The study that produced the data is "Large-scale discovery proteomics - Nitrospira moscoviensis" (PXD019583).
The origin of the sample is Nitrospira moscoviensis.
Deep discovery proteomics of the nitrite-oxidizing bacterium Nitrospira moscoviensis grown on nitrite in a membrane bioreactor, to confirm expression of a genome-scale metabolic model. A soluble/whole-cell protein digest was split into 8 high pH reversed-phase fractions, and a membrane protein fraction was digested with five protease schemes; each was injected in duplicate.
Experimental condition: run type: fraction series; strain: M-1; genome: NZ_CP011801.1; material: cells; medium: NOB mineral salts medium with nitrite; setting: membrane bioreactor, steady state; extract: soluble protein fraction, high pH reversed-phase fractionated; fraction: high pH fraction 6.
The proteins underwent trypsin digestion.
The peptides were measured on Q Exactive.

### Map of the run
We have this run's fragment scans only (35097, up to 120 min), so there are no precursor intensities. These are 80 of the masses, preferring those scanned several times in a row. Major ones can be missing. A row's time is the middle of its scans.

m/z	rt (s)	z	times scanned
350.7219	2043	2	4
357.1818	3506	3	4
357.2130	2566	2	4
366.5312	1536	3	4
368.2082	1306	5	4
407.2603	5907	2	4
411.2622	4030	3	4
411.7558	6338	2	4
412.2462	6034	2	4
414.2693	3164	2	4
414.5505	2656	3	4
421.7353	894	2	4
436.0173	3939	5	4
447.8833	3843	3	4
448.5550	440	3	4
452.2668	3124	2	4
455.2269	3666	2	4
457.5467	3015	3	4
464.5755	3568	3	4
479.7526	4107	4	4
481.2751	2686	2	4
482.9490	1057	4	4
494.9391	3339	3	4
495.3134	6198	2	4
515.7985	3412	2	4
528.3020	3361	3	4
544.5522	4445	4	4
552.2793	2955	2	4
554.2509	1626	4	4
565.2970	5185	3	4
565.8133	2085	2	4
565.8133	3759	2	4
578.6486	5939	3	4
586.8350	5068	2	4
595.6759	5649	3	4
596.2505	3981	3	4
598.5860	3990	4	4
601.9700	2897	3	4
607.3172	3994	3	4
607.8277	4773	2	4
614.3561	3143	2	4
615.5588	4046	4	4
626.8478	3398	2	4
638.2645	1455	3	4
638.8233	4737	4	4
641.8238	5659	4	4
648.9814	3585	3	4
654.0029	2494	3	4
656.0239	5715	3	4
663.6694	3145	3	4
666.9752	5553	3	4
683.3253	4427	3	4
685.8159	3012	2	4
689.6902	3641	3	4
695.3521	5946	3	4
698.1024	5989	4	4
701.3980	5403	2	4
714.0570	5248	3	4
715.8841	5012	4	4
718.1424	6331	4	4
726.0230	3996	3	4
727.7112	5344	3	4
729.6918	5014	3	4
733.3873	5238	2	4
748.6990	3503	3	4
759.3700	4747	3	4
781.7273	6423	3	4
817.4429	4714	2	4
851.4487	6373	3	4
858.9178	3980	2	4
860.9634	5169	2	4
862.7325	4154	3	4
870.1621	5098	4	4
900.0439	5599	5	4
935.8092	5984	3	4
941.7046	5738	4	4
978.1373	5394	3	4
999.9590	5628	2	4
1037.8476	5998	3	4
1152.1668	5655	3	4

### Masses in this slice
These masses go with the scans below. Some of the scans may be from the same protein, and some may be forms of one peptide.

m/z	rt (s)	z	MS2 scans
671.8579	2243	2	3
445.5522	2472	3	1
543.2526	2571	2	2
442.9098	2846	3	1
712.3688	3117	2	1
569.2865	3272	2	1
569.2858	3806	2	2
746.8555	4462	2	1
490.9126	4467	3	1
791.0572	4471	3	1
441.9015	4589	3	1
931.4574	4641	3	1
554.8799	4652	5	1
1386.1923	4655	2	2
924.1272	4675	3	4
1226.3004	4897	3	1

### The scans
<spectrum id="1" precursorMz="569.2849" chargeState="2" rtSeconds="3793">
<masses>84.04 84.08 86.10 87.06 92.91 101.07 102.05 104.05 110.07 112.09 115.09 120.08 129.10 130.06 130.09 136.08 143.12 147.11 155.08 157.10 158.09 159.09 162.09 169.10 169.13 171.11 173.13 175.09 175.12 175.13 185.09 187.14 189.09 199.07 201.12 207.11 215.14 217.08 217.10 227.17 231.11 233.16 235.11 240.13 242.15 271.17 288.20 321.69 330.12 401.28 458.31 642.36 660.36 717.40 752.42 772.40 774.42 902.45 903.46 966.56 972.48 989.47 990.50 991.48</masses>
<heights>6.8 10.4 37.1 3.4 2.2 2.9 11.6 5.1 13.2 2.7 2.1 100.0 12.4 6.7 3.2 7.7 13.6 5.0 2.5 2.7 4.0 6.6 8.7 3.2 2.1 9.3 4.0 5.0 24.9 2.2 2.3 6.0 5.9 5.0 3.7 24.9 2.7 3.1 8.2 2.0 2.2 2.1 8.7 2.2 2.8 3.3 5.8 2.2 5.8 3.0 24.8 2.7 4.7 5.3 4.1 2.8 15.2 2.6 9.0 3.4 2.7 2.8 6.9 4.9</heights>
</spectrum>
Matched peaks:
mz,ion
175.12,y1
288.20,y2
401.28,y3
458.31,y4
717.40,y6
774.42,y7
903.46,y8
990.50,y9
235.11,b2
158.09,y1-NH3
271.17,y2-NH3
972.48,y9-H2O
217.10,b2-H2O
207.11,a2
143.12,int GI-CO
171.11,int GI
189.09,int SE-CO
199.07,int SE-H2O
217.08,int SE
227.17,int II
84.04,Imm-E-H2O
86.10,Imm-L/I
102.05,Imm-E
112.09,Imm-R-NH3
120.08,Imm-F
159.09,Imm-W
Suggested sequence: FSEGGW(ox)GIIR (medium, 75%)
Protein: Plastocyanin-like domain-containing protein (NITMOv2_3660, A0A0K2GHG0), if the peptide is right

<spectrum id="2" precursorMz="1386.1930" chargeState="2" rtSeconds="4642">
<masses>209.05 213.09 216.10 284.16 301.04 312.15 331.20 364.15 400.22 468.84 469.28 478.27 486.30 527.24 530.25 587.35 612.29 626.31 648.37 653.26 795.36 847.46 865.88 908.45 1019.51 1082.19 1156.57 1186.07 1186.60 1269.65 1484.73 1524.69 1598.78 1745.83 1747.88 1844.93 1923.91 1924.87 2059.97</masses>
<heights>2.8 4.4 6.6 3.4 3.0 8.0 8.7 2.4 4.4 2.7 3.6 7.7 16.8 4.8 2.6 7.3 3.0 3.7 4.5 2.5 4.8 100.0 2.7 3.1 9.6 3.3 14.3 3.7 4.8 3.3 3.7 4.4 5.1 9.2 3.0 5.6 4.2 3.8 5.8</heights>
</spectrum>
Matched peaks:
mz,ion
486.30,y4
587.35,y5
847.46,y7
1019.51,y9
1156.57,y10
1269.65,y11
1484.73,y13
1598.78,y14
1844.93,y16
1186.07,y21(2+)
400.22,b4
612.29,b6
1923.91,b18
469.28,y4-NH3
908.45,b9-H2O
213.09,int PD
216.10,int TN
312.15,int PDV
527.24,int PDVSQ
626.31,int PDVSQV
Suggested sequence: LATNPDVSQVFNSQIHGDPYTPTLR picked at isotope +1 (high, 99%)
Protein: Plastocyanin-like domain-containing protein (NITMOv2_3660, A0A0K2GHG0)

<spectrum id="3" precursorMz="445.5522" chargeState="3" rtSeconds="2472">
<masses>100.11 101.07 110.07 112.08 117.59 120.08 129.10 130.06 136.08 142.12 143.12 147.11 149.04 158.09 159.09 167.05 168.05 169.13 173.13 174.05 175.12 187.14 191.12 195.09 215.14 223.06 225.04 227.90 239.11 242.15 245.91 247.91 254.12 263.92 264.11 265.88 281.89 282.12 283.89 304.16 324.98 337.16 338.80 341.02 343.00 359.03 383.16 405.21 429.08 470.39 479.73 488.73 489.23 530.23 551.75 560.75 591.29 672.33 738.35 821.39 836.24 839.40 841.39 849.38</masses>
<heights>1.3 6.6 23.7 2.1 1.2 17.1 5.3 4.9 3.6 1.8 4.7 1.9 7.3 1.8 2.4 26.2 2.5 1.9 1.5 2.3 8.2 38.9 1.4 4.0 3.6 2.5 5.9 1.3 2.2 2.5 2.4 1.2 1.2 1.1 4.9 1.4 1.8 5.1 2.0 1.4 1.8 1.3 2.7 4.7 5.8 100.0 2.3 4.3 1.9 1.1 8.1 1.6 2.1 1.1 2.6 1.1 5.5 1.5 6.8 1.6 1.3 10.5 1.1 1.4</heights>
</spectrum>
Matched peaks:
mz,ion
175.12,y1
304.16,y2
405.21,y3
591.29,y4
738.35,y5
839.40,y6
488.73,y7(2+)
215.14,b2
158.09,y1-NH3
821.39,y6-H2O
479.73,y7-H2O(2+)
551.75,y9-H2O(2+)
187.14,a2
264.11,int SGH-H2O
282.12,int SGH
383.16,int SGHT
110.07,Imm-H
120.08,Imm-F
159.09,Imm-W
Suggested sequence: TLSGHTFWTER (high, 99%)
Protein: Plastocyanin-like domain-containing protein (NITMOv2_3660, A0A0K2GHG0)

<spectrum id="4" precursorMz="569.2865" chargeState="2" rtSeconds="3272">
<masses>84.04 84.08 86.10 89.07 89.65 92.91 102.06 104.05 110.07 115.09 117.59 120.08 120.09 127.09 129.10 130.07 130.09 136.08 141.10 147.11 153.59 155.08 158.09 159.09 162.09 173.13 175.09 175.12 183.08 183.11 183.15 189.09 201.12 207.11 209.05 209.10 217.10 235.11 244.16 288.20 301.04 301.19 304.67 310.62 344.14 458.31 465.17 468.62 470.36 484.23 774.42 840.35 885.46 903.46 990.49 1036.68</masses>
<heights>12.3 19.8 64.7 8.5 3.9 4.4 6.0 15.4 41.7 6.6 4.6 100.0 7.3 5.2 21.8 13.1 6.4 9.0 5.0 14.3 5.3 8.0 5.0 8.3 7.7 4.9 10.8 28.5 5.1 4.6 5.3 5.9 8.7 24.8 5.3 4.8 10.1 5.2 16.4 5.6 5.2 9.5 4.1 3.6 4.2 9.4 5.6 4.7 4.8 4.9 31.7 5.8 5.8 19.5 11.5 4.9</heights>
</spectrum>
Matched peaks:
mz,ion
175.12,y1
288.20,y2
458.31,y4
774.42,y7
903.46,y8
990.49,y9
235.11,b2
158.09,y1-NH3
885.46,y8-H2O
217.10,b2-H2O
207.11,a2
84.04,Imm-E-H2O
86.10,Imm-L/I
102.06,Imm-E
120.08,Imm-F
159.09,Imm-W
Suggested sequence: FSEGGW(ox)GIIR (medium, 70%)
Protein: Plastocyanin-like domain-containing protein (NITMOv2_3660, A0A0K2GHG0), if the peptide is right

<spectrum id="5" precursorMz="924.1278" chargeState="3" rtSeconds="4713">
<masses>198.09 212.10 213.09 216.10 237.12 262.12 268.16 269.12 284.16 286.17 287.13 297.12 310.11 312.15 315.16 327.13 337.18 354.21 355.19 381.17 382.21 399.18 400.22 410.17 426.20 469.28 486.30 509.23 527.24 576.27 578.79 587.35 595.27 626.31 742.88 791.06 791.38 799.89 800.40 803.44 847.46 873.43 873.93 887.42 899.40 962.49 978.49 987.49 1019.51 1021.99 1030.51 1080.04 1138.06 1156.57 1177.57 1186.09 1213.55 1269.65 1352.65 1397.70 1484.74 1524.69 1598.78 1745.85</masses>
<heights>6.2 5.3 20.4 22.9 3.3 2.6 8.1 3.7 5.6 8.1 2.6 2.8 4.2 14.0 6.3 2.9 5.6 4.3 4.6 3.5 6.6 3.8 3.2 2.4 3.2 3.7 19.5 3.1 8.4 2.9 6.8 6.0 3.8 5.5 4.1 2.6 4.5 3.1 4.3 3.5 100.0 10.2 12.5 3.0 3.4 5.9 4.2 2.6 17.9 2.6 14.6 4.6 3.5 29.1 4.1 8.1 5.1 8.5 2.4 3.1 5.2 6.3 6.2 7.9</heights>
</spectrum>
Matched peaks:
mz,ion
486.30,y4
587.35,y5
847.46,y7
962.49,y8
1019.51,y9
1156.57,y10
578.79,y10(2+)
1269.65,y11
1397.70,y12
1484.74,y13
742.88,y13(2+)
1598.78,y14
799.89,y14(2+)
1745.85,y15
873.43,y15(2+)
1030.51,y18(2+)
1080.04,y19(2+)
1186.09,y21(2+)
286.17,b3
400.22,b4
469.28,y4-NH3
791.38,y14-NH3(2+)
1021.99,y18-NH3(2+)
1177.57,y21-NH3(2+)
268.16,b3-H2O
382.21,b4-H2O
595.27,b6-NH3
198.09,int TN-H2O
212.10,int NP
213.09,int PD
216.10,int TN
262.12,int FN
269.12,int ATN-H2O
287.13,int ATN
310.11,int HGD
312.15,int PDV
315.16,int VSQ
327.13,int NPD
399.18,int PDVS
426.20,int NPDV
527.24,int PDVSQ
626.31,int PDVSQV
800.40,y14(2+) 13C
873.93,y15(2+) 13C
Suggested sequence: LATNPDVSQVFNSQIHGDPYTPTLR (high, 99%)
Protein: Plastocyanin-like domain-containing protein (NITMOv2_3660, A0A0K2GHG0)

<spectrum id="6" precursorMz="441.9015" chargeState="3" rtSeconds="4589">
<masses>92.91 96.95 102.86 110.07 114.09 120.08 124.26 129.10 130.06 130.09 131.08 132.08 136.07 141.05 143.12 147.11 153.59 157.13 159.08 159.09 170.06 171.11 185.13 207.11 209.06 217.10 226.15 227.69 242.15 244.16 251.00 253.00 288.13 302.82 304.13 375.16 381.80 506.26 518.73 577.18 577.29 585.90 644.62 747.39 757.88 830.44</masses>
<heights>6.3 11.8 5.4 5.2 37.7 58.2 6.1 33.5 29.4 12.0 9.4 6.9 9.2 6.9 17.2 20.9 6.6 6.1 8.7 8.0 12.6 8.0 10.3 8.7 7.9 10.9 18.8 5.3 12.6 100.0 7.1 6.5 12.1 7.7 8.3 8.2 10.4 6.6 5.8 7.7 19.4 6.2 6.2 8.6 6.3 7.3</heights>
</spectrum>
Matched peaks:
mz,ion
147.11,y1
244.16,y2
506.26,y4
159.08,b2
577.29,b6
129.10,y1-H2O
130.09,y1-NH3
226.15,y2-H2O
288.13,b3-H2O
375.16,b4-H2O
131.08,a2
143.12,int IG-CO
157.13,int AI-CO
171.11,int IG
185.13,int AI
242.15,int AIG
120.08,Imm-F
Suggested sequence: ASFSAIGLAFDPK (high, 99%)
Protein: Plastocyanin-like domain-containing protein (NITMOv2_3660, A0A0K2GHG0)

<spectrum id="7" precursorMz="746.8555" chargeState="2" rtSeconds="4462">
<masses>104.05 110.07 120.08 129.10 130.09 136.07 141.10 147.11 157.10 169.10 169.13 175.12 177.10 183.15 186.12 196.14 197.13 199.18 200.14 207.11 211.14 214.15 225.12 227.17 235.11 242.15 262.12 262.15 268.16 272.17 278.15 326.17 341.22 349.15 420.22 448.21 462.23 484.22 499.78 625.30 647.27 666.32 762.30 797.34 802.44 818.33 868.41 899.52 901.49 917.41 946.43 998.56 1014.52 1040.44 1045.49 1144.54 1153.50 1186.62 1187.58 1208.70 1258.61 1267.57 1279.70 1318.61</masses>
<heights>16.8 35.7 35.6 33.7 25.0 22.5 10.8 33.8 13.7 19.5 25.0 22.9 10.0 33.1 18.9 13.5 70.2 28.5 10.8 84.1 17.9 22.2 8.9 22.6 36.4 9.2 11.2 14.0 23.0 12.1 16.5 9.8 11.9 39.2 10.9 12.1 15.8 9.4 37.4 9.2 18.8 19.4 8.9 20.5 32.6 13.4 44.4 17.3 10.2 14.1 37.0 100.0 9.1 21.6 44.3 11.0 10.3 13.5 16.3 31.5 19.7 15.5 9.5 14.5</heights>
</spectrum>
Matched peaks:
mz,ion
147.11,y1
278.15,y2
462.23,y4
625.30,y5
762.30,y6
946.43,y8
1045.49,y9
1258.61,y11
235.11,b2
349.15,b3
448.21,b4
868.41,b8
129.10,y1-H2O
130.09,y1-NH3
207.11,a2
420.22,a4
104.05,Imm-M
120.08,Imm-F
136.07,Imm-Y
Suggested sequence: SFNVVALDYPSMK + a sodium ion in place of a proton (+21.982 Da) (site open) (fairly high, 90%)
Protein: Plastocyanin-like domain-containing protein (NITMOv2_3660, A0A0K2GHG0)

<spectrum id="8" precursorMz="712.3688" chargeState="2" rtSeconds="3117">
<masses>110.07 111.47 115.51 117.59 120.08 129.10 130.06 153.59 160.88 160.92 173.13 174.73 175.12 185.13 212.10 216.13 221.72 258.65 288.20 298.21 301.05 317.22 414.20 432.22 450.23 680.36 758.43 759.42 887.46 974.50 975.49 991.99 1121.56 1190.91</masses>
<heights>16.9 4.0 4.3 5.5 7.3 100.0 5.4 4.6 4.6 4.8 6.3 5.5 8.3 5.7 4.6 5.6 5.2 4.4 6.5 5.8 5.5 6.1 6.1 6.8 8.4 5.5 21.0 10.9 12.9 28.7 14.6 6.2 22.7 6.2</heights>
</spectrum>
Matched peaks:
mz,ion
175.12,y1
288.20,y2
758.43,y7
887.46,y8
974.50,y9
1121.56,y10
450.23,b4
432.22,b4-H2O
120.08,Imm-F
Suggested sequence: SSKFSEGGWGIIR (high, 99%)
Protein: Plastocyanin-like domain-containing protein (NITMOv2_3660, A0A0K2GHG0)

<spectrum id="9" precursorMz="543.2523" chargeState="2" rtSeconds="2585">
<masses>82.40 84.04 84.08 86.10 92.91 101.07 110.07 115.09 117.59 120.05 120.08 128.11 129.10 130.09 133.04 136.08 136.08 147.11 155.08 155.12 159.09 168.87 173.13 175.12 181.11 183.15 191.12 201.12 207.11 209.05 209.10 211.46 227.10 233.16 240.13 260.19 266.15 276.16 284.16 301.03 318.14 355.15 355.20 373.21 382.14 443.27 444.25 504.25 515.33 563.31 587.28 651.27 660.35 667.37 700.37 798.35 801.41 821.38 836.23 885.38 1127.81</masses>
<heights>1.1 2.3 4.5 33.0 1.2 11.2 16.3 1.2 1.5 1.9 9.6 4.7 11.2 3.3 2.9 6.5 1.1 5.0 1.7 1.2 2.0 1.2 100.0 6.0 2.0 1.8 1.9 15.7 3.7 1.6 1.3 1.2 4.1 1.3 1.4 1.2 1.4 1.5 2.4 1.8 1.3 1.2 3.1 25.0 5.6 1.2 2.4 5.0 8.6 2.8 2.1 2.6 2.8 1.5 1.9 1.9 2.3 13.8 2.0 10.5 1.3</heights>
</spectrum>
Matched peaks:
mz,ion
147.11,y1
276.16,y2
373.21,y3
504.25,y4
651.27,y5
798.35,y6
885.38,y7
201.12,b2
129.10,y1-H2O
130.09,y1-NH3
355.20,y3-H2O
821.38,y7-CH4SO
173.13,a2
227.10,int PE
382.14,int SFM(ox)
84.04,Imm-E-H2O
84.08,Imm-K-NH3
120.08,Imm-F
Suggested sequence: TVSFM(ox)MPEK (high, 98%)
Protein: Plastocyanin-like domain-containing protein (NITMOv2_3660, A0A0K2GHG0)

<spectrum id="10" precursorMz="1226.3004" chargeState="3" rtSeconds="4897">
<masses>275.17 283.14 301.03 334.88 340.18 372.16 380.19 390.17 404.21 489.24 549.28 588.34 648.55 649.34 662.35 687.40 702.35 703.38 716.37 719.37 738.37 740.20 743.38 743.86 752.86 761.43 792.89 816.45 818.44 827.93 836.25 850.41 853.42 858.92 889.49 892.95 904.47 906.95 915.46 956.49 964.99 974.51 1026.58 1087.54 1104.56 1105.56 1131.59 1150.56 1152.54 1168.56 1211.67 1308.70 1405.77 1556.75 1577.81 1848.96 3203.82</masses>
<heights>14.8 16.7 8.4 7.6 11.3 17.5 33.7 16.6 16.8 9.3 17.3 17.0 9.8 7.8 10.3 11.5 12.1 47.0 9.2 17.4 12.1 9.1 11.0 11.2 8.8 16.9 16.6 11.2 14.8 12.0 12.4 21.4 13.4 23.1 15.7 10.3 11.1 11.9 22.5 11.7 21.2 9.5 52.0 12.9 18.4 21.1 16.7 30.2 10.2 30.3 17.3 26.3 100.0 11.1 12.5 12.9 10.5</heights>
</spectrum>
Matched peaks:
mz,ion
275.17,y3
404.21,y4
588.34,y6
687.40,y7
816.45,y8
1026.58,y10
1211.67,y12
1308.70,y13
1405.77,y14
703.38,y14(2+)
390.17,b3
489.24,b4
716.37,b6
853.42,b7
1168.56,b10
858.92,b15(2+)
915.46,b16(2+)
964.99,b17(2+)
372.16,b3-H2O
1150.56,b10-H2O
743.38,b13-H2O(2+)
743.86,b13-NH3(2+)
792.89,b14-H2O(2+)
850.41,b15-NH3(2+)
906.95,b16-NH3(2+)
956.49,b17-NH3(2+)
283.14,int PGQ
340.18,int PIE
380.19,int PPGQ
549.28,int PHTVN
Suggested sequence: ELM(ox)VQVHDTVPHTVNIVTAGNPPGQPIEVALEAGK (high, 99%)
Protein: Plastocyanin-like domain-containing protein (NITMOv2_3660, A0A0K2GHG0)

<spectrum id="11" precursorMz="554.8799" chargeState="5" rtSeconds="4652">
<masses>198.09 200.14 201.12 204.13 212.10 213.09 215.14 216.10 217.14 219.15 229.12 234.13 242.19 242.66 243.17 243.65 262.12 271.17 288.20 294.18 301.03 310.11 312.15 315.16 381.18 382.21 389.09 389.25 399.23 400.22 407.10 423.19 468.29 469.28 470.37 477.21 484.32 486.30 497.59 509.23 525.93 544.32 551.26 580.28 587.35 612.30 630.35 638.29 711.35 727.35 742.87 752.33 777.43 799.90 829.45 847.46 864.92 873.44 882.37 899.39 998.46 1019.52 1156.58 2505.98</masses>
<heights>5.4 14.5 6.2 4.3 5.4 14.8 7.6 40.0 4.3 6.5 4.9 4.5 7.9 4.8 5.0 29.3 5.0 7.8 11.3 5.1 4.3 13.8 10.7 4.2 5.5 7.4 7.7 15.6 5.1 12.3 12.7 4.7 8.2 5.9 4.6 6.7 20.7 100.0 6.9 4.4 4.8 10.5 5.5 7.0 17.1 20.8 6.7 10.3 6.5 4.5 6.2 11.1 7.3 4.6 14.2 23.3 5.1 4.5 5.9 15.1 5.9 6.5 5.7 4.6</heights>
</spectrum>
The same neutral mass as scan 5, in a different charge state. The peaks in common include that scan's y4, y5, y7, y9, y10, y13(2+), y14(2+) and y15(2+).
Matched peaks:
mz,ion
288.20,y2
389.25,y3
486.30,y4
243.65,y4(2+)
587.35,y5
294.18,y5(2+)
847.46,y7
1019.52,y9
1156.58,y10
742.87,y13(2+)
799.90,y14(2+)
873.44,y15(2+)
400.22,b4
612.30,b6
711.35,b7
271.17,y2-NH3
468.29,y4-H2O
469.28,y4-NH3
829.45,y7-H2O
864.92,y15-NH3(2+)
382.21,b4-H2O
198.09,int TN-H2O
212.10,int NP
213.09,int PD
215.14,int TL
216.10,int TN
262.12,int FN
310.11,int HGD
312.15,int PDV
315.16,int VSQ
423.19,int IHGD
477.21,int FNSQ
Suggested sequence: LATNPDVSQVFNSQIHGDPYTPTLR (high, 99%)
Protein: Plastocyanin-like domain-containing protein (NITMOv2_3660, A0A0K2GHG0)

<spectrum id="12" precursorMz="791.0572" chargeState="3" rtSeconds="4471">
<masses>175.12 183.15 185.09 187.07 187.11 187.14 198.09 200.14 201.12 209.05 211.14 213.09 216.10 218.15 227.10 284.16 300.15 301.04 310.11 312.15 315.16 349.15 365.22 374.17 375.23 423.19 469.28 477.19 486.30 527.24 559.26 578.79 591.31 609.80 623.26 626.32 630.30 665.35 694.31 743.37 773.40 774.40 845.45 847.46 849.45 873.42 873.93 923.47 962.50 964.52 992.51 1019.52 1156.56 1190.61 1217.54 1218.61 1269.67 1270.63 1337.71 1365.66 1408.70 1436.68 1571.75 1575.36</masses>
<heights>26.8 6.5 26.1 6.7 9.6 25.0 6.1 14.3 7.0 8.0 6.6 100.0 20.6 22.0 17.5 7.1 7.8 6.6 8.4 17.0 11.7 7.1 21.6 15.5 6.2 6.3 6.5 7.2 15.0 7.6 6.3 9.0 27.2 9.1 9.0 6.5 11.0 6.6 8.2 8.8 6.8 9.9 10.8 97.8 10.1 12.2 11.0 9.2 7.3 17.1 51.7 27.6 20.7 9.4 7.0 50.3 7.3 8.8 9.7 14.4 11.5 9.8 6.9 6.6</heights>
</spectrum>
Compared with scan 5, this peptide measures about 399.21 Da lighter. The peaks in common include that scan's y4, y7, y8, y9, y10, y10(2+), y11 and y15(2+).
Matched peaks:
mz,ion
175.12,y1
486.30,y4
847.46,y7
962.50,y8
1019.52,y9
1156.56,y10
578.79,y10(2+)
1269.67,y11
873.42,y15(2+)
213.09,b2
312.15,b3
527.24,b5
626.32,b6
773.40,b7
469.28,y4-NH3
185.09,a2
284.16,a3
187.11,int VS
198.09,int SQ-H2O
216.10,int SQ
300.15,int TPT
310.11,int HGD
315.16,int VSQ
349.15,int FNS
477.19,int DPYT
Suggested sequence: PDVSQVFNSQIHGDPYTPTLR (high, 99%)
Protein: Plastocyanin-like domain-containing protein (NITMOv2_3660, A0A0K2GHG0)

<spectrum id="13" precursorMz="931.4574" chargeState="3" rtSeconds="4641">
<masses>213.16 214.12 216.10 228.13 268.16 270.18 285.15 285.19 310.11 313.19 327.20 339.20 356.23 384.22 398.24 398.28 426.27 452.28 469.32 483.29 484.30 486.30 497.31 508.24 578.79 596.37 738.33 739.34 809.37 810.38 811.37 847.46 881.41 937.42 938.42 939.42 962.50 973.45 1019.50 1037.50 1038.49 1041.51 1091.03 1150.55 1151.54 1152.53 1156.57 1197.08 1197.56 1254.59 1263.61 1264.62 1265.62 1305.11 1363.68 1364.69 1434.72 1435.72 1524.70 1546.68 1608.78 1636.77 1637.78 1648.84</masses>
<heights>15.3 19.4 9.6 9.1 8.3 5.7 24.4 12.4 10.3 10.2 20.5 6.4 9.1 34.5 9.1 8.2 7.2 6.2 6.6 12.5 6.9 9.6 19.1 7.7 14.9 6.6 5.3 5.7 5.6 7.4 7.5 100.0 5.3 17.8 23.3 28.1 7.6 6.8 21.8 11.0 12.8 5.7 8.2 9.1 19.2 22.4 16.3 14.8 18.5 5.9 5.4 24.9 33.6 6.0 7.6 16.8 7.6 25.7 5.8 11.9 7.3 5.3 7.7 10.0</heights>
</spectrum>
Matched peaks: -
Suggested sequence: unidentified

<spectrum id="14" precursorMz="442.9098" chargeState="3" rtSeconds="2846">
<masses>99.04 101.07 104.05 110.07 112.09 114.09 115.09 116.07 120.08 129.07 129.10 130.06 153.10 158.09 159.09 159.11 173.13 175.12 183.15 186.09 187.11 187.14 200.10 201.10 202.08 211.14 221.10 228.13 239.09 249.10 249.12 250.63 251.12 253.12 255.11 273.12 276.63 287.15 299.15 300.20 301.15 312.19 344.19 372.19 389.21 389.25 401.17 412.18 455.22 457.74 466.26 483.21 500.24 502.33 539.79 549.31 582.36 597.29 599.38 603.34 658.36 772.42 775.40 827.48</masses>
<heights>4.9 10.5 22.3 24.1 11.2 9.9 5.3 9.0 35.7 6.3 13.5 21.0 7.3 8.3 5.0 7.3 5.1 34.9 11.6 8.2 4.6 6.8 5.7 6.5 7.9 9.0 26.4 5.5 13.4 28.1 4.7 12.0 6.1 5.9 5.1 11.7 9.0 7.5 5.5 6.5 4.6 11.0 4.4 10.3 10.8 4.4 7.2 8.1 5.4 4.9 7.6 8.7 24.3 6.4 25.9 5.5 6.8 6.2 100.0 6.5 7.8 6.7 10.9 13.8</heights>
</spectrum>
Matched peaks:
mz,ion
175.12,y1
389.25,y3
502.33,y4
599.38,y5
300.20,y5(2+)
827.48,y7
187.11,b2
301.15,b4
372.19,b5
500.24,b6
597.29,b7
158.09,y1-NH3
582.36,y5-NH3
483.21,b6-NH3
159.11,a2
344.19,a5
186.09,int GGA
202.08,int SGG
273.12,int SGGA
312.19,int PLT
101.07,Imm-Q
104.05,Imm-M
112.09,Imm-R-NH3
Suggested sequence: VSGGAQPMPLTLR (high, 99%)
Protein: Plastocyanin-like domain-containing protein (NITMOv2_3660, A0A0K2GHG0)

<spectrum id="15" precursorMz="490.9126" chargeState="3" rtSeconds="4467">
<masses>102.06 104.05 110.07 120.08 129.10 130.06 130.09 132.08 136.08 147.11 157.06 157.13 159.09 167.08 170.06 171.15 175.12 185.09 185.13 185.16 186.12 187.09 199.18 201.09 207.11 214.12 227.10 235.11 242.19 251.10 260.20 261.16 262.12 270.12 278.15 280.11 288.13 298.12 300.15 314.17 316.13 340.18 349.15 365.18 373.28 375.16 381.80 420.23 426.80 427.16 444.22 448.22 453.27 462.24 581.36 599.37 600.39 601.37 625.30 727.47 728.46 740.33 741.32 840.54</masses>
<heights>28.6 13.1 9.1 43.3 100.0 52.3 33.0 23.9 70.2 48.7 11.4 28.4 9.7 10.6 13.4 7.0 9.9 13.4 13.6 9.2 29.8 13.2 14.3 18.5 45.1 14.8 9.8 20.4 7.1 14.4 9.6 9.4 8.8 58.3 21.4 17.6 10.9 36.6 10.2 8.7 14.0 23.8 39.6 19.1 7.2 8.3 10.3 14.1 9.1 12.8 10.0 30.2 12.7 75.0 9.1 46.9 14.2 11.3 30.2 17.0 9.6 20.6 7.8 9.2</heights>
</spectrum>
Against scan 7, the neutral mass is about 21.98 Da lighter. Recurring here: scan 7's b2, b3, b4, y1, y2, y4 and y5. Moved by the same mass: that scan's y6 to 740.33.
Matched peaks:
mz,ion
147.11,y1
278.15,y2
365.18,y3
462.24,y4
625.30,y5
740.33,y6
235.11,b2
349.15,b3
448.22,b4
129.10,y1-H2O
130.09,y1-NH3
444.22,y4-H2O
207.11,a2
420.23,a4
298.12,int PSM-H2O
300.15,int ALD
316.13,int PSM
104.05,Imm-M
120.08,Imm-F
136.08,Imm-Y
Suggested sequence: SFNVVALDYPSMK (high, 99%)
Protein: Plastocyanin-like domain-containing protein (NITMOv2_3660, A0A0K2GHG0)

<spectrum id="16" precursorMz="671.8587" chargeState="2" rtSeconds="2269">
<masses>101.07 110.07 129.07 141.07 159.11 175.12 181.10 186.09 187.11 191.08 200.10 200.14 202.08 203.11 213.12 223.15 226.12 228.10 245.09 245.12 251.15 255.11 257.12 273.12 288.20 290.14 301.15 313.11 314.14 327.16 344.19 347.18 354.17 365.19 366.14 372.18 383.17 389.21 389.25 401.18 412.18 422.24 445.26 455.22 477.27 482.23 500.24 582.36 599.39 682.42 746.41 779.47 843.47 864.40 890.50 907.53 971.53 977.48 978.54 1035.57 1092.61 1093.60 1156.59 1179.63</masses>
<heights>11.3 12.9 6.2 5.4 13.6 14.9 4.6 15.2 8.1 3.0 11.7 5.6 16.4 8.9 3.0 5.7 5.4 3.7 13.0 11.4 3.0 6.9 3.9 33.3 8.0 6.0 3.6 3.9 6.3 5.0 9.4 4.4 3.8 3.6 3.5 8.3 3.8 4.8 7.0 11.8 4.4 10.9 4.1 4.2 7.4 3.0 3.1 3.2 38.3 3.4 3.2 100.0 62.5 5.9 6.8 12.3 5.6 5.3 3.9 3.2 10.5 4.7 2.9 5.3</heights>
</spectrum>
Relative to scan 14, the neutral mass is about 16.00 Da heavier. The peaks in common include scan 14's b2, b4, b5, b6, y1 and y5. Shifted by that mass: scan 14's y7 to 843.47.
Matched peaks:
mz,ion
175.12,y1
288.20,y2
599.39,y5
746.41,y6
843.47,y7
422.24,y7(2+)
971.53,y8
1156.59,y11
187.11,b2
301.15,b4
372.18,b5
500.24,b6
582.36,y5-NH3
682.42,y6-CH4SO
779.47,y7-CH4SO
907.53,y8-CH4SO
477.27,y8-H2O(2+)
1092.61,y11-CH4SO
226.12,b3-H2O
354.17,b5-H2O
482.23,b6-H2O
159.11,a2
344.19,a5
186.09,int GGA
202.08,int SGG
257.12,int GAQ
273.12,int SGGA
314.14,int GGAQ
101.07,Imm-Q
Suggested sequence: VSGGAQPM(ox)PLTLR (high, 99%)
Protein: Plastocyanin-like domain-containing protein (NITMOv2_3660, A0A0K2GHG0)

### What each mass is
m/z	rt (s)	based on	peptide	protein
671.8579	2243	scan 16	VSGGAQPM(ox)PLTLR	Plastocyanin-like domain-containing protein (A0A0K2GHG0)
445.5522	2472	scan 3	TLSGHTFWTER	Plastocyanin-like domain-containing protein (A0A0K2GHG0)
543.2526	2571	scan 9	TVSFM(ox)MPEK	Plastocyanin-like domain-containing protein (A0A0K2GHG0)
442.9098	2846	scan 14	VSGGAQPMPLTLR	Plastocyanin-like domain-containing protein (A0A0K2GHG0)
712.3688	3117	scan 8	SSKFSEGGWGIIR	Plastocyanin-like domain-containing protein (A0A0K2GHG0)
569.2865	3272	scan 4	FSEGGW(ox)GIIR (uncertain)	Plastocyanin-like domain-containing protein (A0A0K2GHG0), if the peptide is right
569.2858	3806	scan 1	FSEGGW(ox)GIIR (uncertain)	Plastocyanin-like domain-containing protein (A0A0K2GHG0), if the peptide is right
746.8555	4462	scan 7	SFNVVALDYPSMK, carrying a sodium ion in place of a proton (+21.982 Da) at an undetermined site	Plastocyanin-like domain-containing protein (A0A0K2GHG0)
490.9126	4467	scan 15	SFNVVALDYPSMK	Plastocyanin-like domain-containing protein (A0A0K2GHG0)
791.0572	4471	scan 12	PDVSQVFNSQIHGDPYTPTLR	Plastocyanin-like domain-containing protein (A0A0K2GHG0)
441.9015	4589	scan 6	ASFSAIGLAFDPK	Plastocyanin-like domain-containing protein (A0A0K2GHG0)
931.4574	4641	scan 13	not assigned	-
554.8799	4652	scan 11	LATNPDVSQVFNSQIHGDPYTPTLR	Plastocyanin-like domain-containing protein (A0A0K2GHG0)
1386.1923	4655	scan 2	LATNPDVSQVFNSQIHGDPYTPTLR picked at isotope +1	Plastocyanin-like domain-containing protein (A0A0K2GHG0)
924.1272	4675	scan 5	LATNPDVSQVFNSQIHGDPYTPTLR	Plastocyanin-like domain-containing protein (A0A0K2GHG0)
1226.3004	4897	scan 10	ELM(ox)VQVHDTVPHTVNIVTAGNPPGQPIEVALEAGK	Plastocyanin-like domain-containing protein (A0A0K2GHG0)

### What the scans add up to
- Scans 2, 3, 5, 6, 7, 8, 9, 10, 11, 12, 14, 15 and 16: 9 peptides of Plastocyanin-like domain-containing protein (NITMOv2_3660, A0A0K2GHG0). These scans cover residues 1006-1049, 1080-1104, 1127-1137, 1180-1192, 1229-1241, 1277-1289 and 1309-1321 of its 1614 residues. Scans 1 and 4 may belong here too.